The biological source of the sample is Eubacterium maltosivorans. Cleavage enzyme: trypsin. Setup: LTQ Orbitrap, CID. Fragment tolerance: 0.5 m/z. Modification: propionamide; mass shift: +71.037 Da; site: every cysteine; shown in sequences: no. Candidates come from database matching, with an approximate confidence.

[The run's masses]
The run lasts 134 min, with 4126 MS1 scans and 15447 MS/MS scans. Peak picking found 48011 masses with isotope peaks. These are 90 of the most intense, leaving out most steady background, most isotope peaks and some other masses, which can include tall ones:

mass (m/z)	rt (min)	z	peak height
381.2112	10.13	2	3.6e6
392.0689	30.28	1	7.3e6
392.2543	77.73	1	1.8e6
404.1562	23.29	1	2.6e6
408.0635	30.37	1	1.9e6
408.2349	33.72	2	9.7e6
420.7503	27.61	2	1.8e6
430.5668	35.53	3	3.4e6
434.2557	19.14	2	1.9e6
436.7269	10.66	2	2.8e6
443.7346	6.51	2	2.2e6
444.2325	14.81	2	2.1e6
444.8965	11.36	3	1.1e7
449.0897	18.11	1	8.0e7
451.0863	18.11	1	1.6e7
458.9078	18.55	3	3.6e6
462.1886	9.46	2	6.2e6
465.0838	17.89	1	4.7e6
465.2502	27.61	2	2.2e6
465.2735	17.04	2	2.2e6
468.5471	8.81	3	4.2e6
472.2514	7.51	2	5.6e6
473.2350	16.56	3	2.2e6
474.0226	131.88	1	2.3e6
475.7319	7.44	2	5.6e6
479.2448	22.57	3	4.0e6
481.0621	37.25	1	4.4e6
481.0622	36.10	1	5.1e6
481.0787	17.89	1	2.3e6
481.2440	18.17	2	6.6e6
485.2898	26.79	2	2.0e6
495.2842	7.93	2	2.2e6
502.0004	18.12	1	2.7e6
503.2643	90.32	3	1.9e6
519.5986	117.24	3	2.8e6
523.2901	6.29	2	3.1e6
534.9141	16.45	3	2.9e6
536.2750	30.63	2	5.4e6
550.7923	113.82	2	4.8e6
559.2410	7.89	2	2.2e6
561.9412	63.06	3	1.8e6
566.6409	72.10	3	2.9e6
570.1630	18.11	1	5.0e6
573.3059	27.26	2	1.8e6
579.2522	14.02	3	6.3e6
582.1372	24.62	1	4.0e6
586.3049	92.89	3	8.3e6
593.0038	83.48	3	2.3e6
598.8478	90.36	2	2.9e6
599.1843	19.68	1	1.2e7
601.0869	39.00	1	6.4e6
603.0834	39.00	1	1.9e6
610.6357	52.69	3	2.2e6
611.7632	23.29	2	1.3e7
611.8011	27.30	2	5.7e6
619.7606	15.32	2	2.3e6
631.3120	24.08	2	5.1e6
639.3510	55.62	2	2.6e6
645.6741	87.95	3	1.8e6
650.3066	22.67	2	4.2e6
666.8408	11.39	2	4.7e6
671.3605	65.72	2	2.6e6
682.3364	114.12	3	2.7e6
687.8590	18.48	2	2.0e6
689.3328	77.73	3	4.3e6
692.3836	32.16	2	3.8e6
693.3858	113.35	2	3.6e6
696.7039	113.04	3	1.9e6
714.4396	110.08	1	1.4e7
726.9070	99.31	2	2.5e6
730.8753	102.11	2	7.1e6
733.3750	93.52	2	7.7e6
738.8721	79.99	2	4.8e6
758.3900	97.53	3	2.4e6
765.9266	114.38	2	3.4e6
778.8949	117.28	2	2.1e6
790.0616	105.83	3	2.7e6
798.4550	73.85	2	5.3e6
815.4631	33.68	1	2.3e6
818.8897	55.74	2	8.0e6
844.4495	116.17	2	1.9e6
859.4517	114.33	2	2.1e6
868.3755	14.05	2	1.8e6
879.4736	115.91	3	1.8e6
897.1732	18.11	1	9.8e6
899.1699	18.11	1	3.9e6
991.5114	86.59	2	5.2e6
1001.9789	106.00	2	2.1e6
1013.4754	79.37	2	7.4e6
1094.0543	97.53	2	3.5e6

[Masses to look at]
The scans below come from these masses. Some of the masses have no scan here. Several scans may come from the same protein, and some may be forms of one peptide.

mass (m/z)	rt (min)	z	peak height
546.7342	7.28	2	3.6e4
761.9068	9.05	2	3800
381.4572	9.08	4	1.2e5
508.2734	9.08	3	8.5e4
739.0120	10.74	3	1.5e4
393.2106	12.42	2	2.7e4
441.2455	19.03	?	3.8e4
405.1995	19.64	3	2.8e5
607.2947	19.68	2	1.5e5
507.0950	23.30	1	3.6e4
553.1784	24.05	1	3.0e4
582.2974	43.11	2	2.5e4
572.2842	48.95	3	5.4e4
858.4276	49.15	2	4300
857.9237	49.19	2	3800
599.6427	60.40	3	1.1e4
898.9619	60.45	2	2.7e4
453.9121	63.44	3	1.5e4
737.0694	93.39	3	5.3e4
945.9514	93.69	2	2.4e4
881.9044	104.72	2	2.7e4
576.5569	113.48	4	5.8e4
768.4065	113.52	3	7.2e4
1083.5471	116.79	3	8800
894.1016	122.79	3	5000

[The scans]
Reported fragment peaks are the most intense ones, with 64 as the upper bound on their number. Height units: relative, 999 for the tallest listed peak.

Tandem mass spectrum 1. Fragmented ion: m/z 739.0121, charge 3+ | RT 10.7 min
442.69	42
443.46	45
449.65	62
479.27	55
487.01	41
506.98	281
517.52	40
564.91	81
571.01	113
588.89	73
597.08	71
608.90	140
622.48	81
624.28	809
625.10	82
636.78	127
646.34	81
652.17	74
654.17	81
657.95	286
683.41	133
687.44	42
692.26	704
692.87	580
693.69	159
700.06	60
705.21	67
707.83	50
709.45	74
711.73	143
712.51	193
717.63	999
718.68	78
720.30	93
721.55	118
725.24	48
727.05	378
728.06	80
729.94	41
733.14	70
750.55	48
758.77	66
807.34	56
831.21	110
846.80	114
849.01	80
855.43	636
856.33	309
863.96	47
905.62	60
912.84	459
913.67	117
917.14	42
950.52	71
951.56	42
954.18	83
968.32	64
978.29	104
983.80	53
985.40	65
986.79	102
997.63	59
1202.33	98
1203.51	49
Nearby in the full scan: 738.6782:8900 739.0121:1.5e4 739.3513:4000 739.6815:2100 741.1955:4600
Best candidate: no peptide assigned

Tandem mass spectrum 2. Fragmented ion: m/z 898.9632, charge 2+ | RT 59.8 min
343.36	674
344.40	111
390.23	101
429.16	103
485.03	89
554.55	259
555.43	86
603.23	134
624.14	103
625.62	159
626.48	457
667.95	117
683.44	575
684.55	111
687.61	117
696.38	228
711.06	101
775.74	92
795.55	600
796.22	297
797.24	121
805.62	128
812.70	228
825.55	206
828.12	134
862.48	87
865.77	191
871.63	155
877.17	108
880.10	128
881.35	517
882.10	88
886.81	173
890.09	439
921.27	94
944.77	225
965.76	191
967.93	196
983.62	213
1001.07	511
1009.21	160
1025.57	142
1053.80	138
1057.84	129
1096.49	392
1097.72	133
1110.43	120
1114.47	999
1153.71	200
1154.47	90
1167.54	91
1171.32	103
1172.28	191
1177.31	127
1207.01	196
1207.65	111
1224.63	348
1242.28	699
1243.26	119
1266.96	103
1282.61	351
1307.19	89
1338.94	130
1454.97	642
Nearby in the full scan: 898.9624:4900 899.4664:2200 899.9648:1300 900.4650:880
Best candidate: LGADGTGATSGIIGAPDPAR - 90%
Peaks accounted for:
1114.47 → b13
343.36 → y3
683.44 → y7
626.48 → y6
890.09 → precursor-H2O^2
1096.49 → b13-H2O
1282.61 → y14
1224.63 → b15-H2O
796.22 → y8
797.24 → y8 isotope
1207.65 → y13-H2O
684.55 → y7 isotope

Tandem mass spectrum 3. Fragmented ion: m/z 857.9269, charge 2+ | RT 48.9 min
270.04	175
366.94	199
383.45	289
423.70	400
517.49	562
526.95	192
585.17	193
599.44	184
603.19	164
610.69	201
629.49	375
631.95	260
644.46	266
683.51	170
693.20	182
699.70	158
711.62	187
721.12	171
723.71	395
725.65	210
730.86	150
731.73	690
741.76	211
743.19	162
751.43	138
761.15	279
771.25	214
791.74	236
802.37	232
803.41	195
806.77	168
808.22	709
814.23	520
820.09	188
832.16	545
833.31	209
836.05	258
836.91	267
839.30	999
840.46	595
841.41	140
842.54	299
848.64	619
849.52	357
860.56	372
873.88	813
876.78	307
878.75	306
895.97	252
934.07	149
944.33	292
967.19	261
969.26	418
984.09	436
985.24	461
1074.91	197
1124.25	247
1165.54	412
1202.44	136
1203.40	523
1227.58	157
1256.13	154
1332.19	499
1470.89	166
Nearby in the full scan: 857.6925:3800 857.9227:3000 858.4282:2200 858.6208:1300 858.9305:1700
Best candidate: VGLNEEEAAAQGYHVK - 99%
Peaks accounted for:
873.88 → y8
731.73 → y6
848.64 → precursor-H2O^2
723.71 → y13^2
842.54 → b8
383.45 → y3
802.37 → y7
771.25 → b7 or y14-H2O^2

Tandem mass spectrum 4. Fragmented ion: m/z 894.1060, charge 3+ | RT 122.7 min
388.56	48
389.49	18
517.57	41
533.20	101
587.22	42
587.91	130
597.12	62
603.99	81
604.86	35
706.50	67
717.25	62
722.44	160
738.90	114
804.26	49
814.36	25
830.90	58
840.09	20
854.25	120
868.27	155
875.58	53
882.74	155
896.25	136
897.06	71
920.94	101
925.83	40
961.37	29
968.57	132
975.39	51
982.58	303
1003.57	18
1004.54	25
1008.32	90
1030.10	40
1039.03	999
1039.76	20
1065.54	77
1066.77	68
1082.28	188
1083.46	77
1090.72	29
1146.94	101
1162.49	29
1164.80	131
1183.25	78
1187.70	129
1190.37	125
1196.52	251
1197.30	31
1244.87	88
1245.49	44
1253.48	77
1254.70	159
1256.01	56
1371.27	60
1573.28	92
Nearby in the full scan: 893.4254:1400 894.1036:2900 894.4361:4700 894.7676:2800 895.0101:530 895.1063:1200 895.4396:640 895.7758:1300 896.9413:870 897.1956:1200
Best candidate: NAIDEMELDNKEAVYDLLSEVNR - 90%
Peaks accounted for:
1039.03 → b18^2
982.58 → b17^2
1196.52 → b21^2
1082.28 → b19^2
882.74 → y15^2
868.27 → b15^2
1187.70 → b21-H2O^2
1146.94 → b20^2
1244.87 → b22-H2O^2
1253.48 → b22^2
717.25 → y6
587.22 → y5-NH3
925.83 → b16^2
1030.10 → b18-H2O^2

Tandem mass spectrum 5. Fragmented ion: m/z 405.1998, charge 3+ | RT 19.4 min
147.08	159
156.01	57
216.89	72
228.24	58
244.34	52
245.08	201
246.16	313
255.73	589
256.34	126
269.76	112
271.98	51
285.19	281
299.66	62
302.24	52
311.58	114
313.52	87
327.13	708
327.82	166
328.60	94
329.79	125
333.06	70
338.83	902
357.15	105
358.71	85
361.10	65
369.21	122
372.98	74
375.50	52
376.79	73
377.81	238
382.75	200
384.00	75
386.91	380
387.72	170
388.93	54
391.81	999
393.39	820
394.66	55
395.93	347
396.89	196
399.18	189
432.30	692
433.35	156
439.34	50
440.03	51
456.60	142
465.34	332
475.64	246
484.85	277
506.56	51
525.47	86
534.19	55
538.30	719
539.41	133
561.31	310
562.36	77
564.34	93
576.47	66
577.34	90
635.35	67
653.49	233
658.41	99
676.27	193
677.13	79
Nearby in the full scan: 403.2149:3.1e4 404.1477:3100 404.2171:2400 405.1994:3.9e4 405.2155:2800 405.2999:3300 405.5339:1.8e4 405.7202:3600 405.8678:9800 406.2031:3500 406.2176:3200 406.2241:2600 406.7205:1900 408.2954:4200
Best candidate: FHPGVDEGEVK - 99%
Peaks accounted for:
391.81 → b7^2
338.83 → y6^2
538.30 → b5
327.13 → b6^2
432.30 → y4
465.34 → y9^2
246.16 → y2
561.31 → y5
285.19 → b2
484.85 → b9^2
382.75 → b7-H2O^2
676.27 → y6
399.18 → precursor-H2O^3
147.08 → y1
433.35 → y4 isotope
539.41 → b5 isotope
269.76 → b5^2
677.13 → y6 isotope
562.36 → y5 isotope
635.35 → b6-H2O
228.24 → y2-H2O
439.34 → b4

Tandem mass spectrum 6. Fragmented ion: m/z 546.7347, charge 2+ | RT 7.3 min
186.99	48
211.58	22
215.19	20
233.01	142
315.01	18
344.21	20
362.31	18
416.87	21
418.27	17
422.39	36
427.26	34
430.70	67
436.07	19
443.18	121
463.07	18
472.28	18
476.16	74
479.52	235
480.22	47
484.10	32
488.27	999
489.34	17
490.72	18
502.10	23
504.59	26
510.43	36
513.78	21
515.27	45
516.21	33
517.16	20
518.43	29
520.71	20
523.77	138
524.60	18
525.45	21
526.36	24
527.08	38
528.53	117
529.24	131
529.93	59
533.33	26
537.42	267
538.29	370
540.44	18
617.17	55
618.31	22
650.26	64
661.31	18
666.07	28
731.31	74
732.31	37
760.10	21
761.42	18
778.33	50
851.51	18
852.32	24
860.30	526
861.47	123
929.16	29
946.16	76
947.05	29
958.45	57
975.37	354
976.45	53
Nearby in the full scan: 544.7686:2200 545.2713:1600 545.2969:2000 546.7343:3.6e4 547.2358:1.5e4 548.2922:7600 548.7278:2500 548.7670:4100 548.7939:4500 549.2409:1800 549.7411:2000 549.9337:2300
Best candidate: KGEQCNEDV - 99%
Peaks accounted for:
488.27 → b8^2
860.30 → b7
975.37 → b8
537.42 → precursor-H2O^2
233.01 → y2
861.47 → b7 isotope
443.18 → b4
476.16 → y4
731.31 → b6
650.26 → y5
617.17 → b5
976.45 → b8 isotope
778.33 → y6
732.31 → b6 isotope
618.31 → b5 isotope

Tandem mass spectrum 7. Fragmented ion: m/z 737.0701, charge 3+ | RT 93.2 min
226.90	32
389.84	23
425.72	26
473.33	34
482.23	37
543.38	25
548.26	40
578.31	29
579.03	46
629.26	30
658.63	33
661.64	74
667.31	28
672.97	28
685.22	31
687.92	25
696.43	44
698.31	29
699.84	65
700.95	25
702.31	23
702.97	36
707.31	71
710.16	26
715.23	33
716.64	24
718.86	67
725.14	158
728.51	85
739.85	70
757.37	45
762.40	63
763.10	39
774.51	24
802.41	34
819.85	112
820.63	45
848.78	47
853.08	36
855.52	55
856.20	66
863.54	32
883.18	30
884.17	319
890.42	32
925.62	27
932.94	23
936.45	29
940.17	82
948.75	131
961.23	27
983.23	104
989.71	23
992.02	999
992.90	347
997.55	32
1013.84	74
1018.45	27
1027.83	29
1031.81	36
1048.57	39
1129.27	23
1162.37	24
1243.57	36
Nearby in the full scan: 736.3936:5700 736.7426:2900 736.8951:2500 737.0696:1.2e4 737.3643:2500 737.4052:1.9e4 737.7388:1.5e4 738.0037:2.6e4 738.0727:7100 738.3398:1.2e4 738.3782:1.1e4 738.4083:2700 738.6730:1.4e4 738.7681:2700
Best candidate: IISEGAN(+0.98)GPLTPEADEILIKK - 60%; other - 40%
Peaks accounted for:
992.02 → y19^2
884.17 → y17^2
725.14 → b15-H2O^2 or y13-H2O^2
948.75 → y18^2
819.85 → y15^2
983.23 → y19-H2O^2
762.40 → y14^2
1048.57 → y20^2
482.23 → b5-H2O
578.31 → y10^2

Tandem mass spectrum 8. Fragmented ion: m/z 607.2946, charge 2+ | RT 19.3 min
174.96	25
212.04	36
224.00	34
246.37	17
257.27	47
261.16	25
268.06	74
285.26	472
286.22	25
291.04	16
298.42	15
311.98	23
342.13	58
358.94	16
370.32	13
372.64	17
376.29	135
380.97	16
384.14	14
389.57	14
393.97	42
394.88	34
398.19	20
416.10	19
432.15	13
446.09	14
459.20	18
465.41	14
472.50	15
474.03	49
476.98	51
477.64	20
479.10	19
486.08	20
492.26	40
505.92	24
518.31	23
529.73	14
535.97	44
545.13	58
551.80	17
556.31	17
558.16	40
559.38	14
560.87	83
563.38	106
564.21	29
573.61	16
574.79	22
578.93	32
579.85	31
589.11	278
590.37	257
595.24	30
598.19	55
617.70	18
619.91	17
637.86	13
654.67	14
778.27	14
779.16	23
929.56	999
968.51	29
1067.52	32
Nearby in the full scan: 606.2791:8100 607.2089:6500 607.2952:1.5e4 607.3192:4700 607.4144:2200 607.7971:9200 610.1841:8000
Best candidate: FHPGVDEGEVK - 95%
Peaks accounted for:
929.56 → y9
285.26 → b2
257.27 → a2
1067.52 → b10
968.51 → b9

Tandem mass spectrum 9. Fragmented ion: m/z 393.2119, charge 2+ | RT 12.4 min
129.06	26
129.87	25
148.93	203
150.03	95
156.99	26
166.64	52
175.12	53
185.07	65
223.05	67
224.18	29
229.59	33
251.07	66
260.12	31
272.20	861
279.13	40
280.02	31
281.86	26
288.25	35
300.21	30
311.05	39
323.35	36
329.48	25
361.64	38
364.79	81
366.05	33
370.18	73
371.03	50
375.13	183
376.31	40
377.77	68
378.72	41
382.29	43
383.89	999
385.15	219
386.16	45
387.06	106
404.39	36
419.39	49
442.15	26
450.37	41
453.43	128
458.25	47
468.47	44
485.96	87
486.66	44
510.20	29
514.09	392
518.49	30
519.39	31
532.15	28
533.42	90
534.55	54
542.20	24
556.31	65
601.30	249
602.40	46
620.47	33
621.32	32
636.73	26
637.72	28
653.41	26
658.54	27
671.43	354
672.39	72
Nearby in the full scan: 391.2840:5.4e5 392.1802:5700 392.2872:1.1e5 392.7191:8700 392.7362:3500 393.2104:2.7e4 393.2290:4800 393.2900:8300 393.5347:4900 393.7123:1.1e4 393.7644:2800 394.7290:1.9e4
Best candidate: IADVDPR - 99%
Peaks accounted for:
383.89 → precursor-H2O^2
272.20 → y2 or a3
514.09 → b5
601.30 → y5
385.15 → precursor-NH3^2
387.06 → y3
370.18 → y3-NH3
185.07 → b2
175.12 → y1
602.40 → y5 isotope
300.21 → b3

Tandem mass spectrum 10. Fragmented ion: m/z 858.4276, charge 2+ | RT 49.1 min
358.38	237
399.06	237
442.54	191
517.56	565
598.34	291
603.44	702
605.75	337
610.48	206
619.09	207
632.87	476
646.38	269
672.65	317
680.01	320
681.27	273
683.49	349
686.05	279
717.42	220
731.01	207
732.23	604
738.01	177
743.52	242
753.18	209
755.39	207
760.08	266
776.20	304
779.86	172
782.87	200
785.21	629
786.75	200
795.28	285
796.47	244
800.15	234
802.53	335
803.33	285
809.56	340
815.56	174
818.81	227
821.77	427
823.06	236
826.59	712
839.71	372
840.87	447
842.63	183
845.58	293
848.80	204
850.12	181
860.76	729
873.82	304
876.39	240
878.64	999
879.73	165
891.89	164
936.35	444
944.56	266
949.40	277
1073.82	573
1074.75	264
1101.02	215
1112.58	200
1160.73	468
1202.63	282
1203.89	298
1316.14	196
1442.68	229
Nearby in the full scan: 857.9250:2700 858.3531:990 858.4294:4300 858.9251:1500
Best candidate: VGLNEEEAAAQGYHVK with an M+1 precursor - 99%
Peaks accounted for:
603.44 → y5
785.21 → b15^2
1073.82 → y10
802.53 → y7
873.82 → y8
1202.63 → y11
944.56 → y9
1074.75 → y10 isotope
743.52 → a7
1112.58 → b11
842.63 → b8

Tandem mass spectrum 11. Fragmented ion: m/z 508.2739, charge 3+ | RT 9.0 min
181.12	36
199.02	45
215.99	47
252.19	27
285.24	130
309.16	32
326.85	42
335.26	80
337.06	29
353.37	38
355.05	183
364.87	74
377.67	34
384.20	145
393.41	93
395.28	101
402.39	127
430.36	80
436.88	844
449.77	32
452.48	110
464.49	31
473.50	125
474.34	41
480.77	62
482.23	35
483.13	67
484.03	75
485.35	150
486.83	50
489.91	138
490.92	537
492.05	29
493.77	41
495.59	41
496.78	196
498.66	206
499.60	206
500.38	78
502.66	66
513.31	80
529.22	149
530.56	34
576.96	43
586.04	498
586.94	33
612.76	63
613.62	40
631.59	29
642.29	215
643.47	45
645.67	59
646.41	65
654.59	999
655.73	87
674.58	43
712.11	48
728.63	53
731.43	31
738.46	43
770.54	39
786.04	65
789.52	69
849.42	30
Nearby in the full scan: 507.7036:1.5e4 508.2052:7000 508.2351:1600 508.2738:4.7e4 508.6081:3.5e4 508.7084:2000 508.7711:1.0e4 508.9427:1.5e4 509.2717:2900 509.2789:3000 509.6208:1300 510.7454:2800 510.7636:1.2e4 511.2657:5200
Best candidate: SQHNSALGPTKGGLR - 99%
Peaks accounted for:
654.59 → y13^2
436.88 → y13^3
586.04 → y12^2
485.35 → y10^2
529.22 → y11^2
384.20 → y4-H2O or y8-H2O^2
402.39 → y4
393.41 → y8^2
335.26 → b3-H2O
364.87 → y7^2
215.99 → b2
738.46 → b7
449.77 → y9^2

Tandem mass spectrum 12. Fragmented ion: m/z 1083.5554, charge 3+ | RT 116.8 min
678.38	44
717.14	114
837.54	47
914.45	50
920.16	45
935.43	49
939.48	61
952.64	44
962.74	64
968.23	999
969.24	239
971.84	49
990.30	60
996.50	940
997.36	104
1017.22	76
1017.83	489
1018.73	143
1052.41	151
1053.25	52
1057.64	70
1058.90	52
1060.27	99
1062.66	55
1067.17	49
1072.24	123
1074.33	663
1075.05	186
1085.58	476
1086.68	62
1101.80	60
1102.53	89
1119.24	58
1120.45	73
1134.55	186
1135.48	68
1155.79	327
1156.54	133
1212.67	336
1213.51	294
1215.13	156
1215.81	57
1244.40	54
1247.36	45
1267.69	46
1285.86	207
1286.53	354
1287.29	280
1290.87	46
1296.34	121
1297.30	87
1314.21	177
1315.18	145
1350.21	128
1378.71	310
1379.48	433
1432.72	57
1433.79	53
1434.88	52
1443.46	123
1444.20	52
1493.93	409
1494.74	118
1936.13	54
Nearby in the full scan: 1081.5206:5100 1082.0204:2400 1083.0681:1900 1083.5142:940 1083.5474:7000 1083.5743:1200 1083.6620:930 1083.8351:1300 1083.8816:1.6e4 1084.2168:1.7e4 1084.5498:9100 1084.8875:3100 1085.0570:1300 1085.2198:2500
Best candidate: YVTEGQFNYIVPYEIANIPEAKEEYIR - 90%
Peaks accounted for:
968.23 → y16^2
1074.33 → y18^2
1017.83 → y17^2
1493.93 → y25^2
1286.53 → y21^2
1212.67 → y20^2
1155.79 → y19^2
1378.71 → y23^2
1134.55 → y9
1314.21 → b11
1215.13 → b10
1315.18 → b11 isotope
1350.21 → y22^2
1443.46 → y24^2
1296.34 → b11-H2O
1057.64 → b18^2
1135.48 → y9 isotope
837.54 → y14^2
1247.36 → y10

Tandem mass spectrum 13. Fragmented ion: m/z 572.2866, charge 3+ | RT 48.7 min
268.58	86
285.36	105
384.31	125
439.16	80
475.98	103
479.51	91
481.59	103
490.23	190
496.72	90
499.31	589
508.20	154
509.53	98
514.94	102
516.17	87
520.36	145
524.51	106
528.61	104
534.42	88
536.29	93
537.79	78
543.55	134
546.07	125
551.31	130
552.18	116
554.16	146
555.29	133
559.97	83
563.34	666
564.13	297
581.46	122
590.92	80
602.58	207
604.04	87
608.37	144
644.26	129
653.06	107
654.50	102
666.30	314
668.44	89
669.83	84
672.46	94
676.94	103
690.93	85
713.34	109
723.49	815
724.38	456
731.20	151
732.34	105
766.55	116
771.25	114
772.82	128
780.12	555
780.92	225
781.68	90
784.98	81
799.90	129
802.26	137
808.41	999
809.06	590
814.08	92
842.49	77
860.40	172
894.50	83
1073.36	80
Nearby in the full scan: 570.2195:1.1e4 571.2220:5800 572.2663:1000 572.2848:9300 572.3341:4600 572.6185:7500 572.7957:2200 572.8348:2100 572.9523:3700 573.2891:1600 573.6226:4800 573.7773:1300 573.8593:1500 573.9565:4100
Same neutral mass as scan 3, at another charge and at about the same time. Shared peaks include scan 3's b8, y7 and y13^2.
Best candidate: VGLNEEEAAAQGYHVK - 99%
Peaks accounted for:
808.41 → y15^2
723.49 → y13^2
780.12 → y14^2
666.30 → y12^2
731.20 → y6
802.26 → y7
384.31 → b4
771.25 → b7
713.34 → y6-H2O
784.98 → b15^2
1073.36 → y10
842.49 → b8

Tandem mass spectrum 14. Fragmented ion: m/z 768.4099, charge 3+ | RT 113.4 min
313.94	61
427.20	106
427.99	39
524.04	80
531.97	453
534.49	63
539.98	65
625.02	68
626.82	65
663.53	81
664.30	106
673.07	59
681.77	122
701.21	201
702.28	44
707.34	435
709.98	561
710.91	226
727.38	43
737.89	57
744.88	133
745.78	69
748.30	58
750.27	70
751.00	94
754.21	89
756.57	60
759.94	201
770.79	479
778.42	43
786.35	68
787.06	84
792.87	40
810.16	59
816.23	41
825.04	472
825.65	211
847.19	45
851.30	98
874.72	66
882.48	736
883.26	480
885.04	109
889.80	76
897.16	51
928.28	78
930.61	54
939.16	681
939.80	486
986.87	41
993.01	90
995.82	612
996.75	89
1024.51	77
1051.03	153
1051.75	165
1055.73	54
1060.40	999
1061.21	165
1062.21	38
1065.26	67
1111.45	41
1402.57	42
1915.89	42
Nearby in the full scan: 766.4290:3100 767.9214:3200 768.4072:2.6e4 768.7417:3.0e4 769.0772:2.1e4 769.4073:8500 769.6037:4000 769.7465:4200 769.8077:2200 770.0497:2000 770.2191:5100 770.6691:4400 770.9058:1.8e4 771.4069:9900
Best candidate: ALELLDMVGLADKRDEYPVR - 99%
Peaks accounted for:
1060.40 → y18^2
882.48 → y15^2
939.16 → y16^2
995.82 → y17^2
709.98 → y12^2
825.04 → y14^2
531.97 → y8^2
707.34 → y18^3
1051.03 → y18-H2O^2
744.88 → y19^3
681.77 → y11^2
427.20 → b4
664.30 → y17^3
663.53 → y5
625.02 → y10^2
786.35 → b7
1065.26 → b19^2
534.49 → y4
1055.73 → b10
778.42 → y6
1915.89 → b17-NH3

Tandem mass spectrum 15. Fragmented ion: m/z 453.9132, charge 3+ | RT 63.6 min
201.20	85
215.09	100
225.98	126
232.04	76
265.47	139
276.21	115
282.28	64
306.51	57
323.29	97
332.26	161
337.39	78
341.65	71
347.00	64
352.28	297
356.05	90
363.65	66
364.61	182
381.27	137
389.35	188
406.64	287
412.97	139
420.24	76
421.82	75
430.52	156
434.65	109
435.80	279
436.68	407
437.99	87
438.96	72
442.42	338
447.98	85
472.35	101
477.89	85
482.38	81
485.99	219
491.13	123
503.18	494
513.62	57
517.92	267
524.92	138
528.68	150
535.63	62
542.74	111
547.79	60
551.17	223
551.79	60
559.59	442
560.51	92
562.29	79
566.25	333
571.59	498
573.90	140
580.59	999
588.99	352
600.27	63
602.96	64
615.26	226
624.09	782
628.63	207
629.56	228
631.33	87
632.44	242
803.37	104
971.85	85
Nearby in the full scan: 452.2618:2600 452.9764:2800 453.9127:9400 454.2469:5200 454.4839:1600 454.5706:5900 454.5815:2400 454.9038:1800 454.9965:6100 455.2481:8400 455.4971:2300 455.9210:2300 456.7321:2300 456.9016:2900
Best candidate: LSERELENLTR - 99%
Peaks accounted for:
580.59 → y9^2
624.09 → y10^2
503.18 → y4
632.44 → y5
615.26 → b5
389.35 → y3
276.21 → y2
542.74 → b9^2
437.99 → y7^2
447.98 → precursor-H2O^3
201.20 → b2
420.24 → b7-H2O^2

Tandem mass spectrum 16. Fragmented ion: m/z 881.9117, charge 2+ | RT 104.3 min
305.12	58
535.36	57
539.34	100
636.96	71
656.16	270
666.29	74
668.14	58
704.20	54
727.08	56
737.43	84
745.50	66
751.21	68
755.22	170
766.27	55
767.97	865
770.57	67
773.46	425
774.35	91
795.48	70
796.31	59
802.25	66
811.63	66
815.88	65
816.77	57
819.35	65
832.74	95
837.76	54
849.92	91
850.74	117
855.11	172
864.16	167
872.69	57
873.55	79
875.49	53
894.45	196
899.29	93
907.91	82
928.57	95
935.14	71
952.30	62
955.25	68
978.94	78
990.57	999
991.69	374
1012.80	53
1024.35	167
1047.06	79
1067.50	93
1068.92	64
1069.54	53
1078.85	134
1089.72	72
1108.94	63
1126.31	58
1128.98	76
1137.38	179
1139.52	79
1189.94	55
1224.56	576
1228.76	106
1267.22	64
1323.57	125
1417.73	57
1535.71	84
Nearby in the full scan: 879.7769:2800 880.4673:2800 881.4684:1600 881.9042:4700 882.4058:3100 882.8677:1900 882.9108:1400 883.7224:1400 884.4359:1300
Best candidate: FYEVSFPVQMDDGTK - 90%
Peaks accounted for:
990.57 → y9
1224.56 → y11
773.46 → b6
991.69 → y9 isotope
1137.38 → y10
755.22 → b6-H2O
1323.57 → y12
1228.76 → b10
539.34 → b4
774.35 → b6 isotope
666.29 → y6
745.50 → a6
305.12 → y3
535.36 → y5
727.08 → y13^2
875.49 → y8-H2O
1069.54 → a9

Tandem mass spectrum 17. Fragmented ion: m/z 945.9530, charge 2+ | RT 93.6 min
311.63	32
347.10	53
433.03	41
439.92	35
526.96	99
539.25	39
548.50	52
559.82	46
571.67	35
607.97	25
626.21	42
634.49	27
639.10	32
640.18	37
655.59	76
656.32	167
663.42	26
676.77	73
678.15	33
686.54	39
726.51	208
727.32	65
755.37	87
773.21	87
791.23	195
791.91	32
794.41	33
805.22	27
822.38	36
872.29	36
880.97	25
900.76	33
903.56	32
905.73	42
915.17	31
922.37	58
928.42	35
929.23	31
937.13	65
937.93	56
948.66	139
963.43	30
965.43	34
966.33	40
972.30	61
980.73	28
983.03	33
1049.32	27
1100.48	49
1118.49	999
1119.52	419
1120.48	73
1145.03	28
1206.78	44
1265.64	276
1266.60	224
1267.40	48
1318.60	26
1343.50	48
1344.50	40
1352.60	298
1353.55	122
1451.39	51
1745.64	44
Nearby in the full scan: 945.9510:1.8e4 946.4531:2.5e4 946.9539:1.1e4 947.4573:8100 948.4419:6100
Against scan 16, the neutral mass is about 128.08 Da heavier. Shared peaks include scan 16's b4 and b6. Moved by the same mass: scan 16's y3 to 433.03 (y4 here), y5 to 663.42 (y6 here), y6 to 794.41 (y7 here), y9 to 1118.49 (y10 here), y10 to 1265.64 (y11 here).
Best candidate: FYEVSFPVQMDDGTKK - 99%
Peaks accounted for:
1118.49 → y10
1119.52 → y10 isotope
1352.60 → y12
1265.64 → y11
1266.60 → y11 isotope
726.51 → y13^2
791.23 → y14^2
1353.55 → y12 isotope
755.37 → b6-H2O
773.21 → b6
676.77 → y12^2
922.37 → y8
1100.48 → y10-H2O
1343.50 → b11
559.82 → y10^2
626.21 → b5
433.03 → y4
1344.50 → b11 isotope
539.25 → b4
794.41 → y7
663.42 → y6

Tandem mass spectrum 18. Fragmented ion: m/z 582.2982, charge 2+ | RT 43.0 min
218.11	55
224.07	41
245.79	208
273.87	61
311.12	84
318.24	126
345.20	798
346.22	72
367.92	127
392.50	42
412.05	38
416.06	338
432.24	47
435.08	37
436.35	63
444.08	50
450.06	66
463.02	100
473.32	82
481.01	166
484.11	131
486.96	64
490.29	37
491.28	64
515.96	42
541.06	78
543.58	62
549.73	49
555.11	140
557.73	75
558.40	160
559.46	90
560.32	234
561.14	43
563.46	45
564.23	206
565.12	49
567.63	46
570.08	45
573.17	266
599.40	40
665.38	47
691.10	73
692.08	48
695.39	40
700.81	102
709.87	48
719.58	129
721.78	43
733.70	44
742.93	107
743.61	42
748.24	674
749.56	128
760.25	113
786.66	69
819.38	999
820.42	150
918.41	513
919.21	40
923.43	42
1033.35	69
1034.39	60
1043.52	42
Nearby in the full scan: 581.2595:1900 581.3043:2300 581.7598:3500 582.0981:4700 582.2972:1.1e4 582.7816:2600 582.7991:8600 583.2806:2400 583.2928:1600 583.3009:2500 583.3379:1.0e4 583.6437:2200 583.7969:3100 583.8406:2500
Best candidate: CAVAGIPYGGGK - 99%
Peaks accounted for:
819.38 → y9
345.20 → b3
748.24 → y8
918.41 → y10
416.06 → b4
573.17 → precursor-H2O^2
245.79 → b2
481.01 → y5
820.42 → y9 isotope
318.24 → y4
463.02 → y5-H2O
473.32 → b5
218.11 → a2
665.38 → b7-H2O

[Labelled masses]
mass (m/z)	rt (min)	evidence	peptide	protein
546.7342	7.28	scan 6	KGEQCNEDV	Triose-phosphate isomerase (A0A2A5TAC0)
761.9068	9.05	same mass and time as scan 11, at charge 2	SQHNSALGPTKGGLR	Glutamate dehydrogenase (A0A4P9CEG8)
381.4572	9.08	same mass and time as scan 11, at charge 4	SQHNSALGPTKGGLR	Glutamate dehydrogenase (A0A4P9CEG8)
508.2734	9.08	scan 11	SQHNSALGPTKGGLR	Glutamate dehydrogenase (A0A4P9CEG8)
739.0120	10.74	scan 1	not assigned	-
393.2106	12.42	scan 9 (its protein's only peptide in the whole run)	IADVDPR	EF2563 family selenium-dependent molybdenum hydroxylase system protein (A0A2A5TGB8) (rests on one peptide)
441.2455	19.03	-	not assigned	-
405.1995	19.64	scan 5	FHPGVDEGEVK	Glutamate dehydrogenase (A0A4P9CEG8)
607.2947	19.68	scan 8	FHPGVDEGEVK	Glutamate dehydrogenase (A0A4P9CEG8)
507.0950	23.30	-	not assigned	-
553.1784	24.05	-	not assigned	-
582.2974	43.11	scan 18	CAVAGIPYGGGK	Glutamate dehydrogenase (A0A4P9CEG8)
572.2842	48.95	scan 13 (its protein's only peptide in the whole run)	VGLNEEEAAAQGYHVK	Pyridine nucleotide-disulfide oxidoreductase (A0A4P9C7M9) (rests on one peptide)
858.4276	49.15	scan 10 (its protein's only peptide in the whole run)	VGLNEEEAAAQGYHVK with an M+1 precursor	Pyridine nucleotide-disulfide oxidoreductase (A0A4P9C7M9) (rests on one peptide)
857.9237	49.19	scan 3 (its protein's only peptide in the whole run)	VGLNEEEAAAQGYHVK	Pyridine nucleotide-disulfide oxidoreductase (A0A4P9C7M9) (rests on one peptide)
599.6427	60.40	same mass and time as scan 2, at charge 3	LGADGTGATSGIIGAPDPAR	Triose-phosphate isomerase (A0A2A5TAC0)
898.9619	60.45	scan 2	LGADGTGATSGIIGAPDPAR	Triose-phosphate isomerase (A0A2A5TAC0)
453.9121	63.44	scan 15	LSERELENLTR	Glutamate dehydrogenase (A0A4P9CEG8)
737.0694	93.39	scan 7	IISEGAN(+0.98)GPLTPEADEILIKK (uncertain)	Glutamate dehydrogenase (A0A4P9CEG8), if the peptide is right
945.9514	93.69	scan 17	FYEVSFPVQMDDGTKK	Glutamate dehydrogenase (A0A4P9CEG8)
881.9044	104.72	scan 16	FYEVSFPVQMDDGTK	Glutamate dehydrogenase (A0A4P9CEG8)
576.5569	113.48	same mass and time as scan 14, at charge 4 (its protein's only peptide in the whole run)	ALELLDMVGLADKRDEYPVR	Amino acid ABC transporter ATP-binding protein (A0A4P9C5Z7) (rests on one peptide)
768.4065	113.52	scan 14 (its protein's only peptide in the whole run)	ALELLDMVGLADKRDEYPVR	Amino acid ABC transporter ATP-binding protein (A0A4P9C5Z7) (rests on one peptide)
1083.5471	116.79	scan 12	YVTEGQFNYIVPYEIANIPEAKEEYIR	thyX
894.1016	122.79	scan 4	NAIDEMELDNKEAVYDLLSEVNR	Glutamate dehydrogenase (A0A4P9CEG8)

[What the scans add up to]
- Scans 2 and 6: 2 peptides of Triose-phosphate isomerase (CPZ25_004705, A0A2A5TAC0). These scans cover residues 193-212 and 229-237 of its 237 residues.
- Scans 4, 5, 8, 11, 15, 16, 17 and 18: 7 peptides of Glutamate dehydrogenase (CPZ25_017985, A0A4P9CEG8). These scans cover residues 14-52, 59-84, 94-105 and 115-125 of its 416 residues. Scan 7 may belong here too.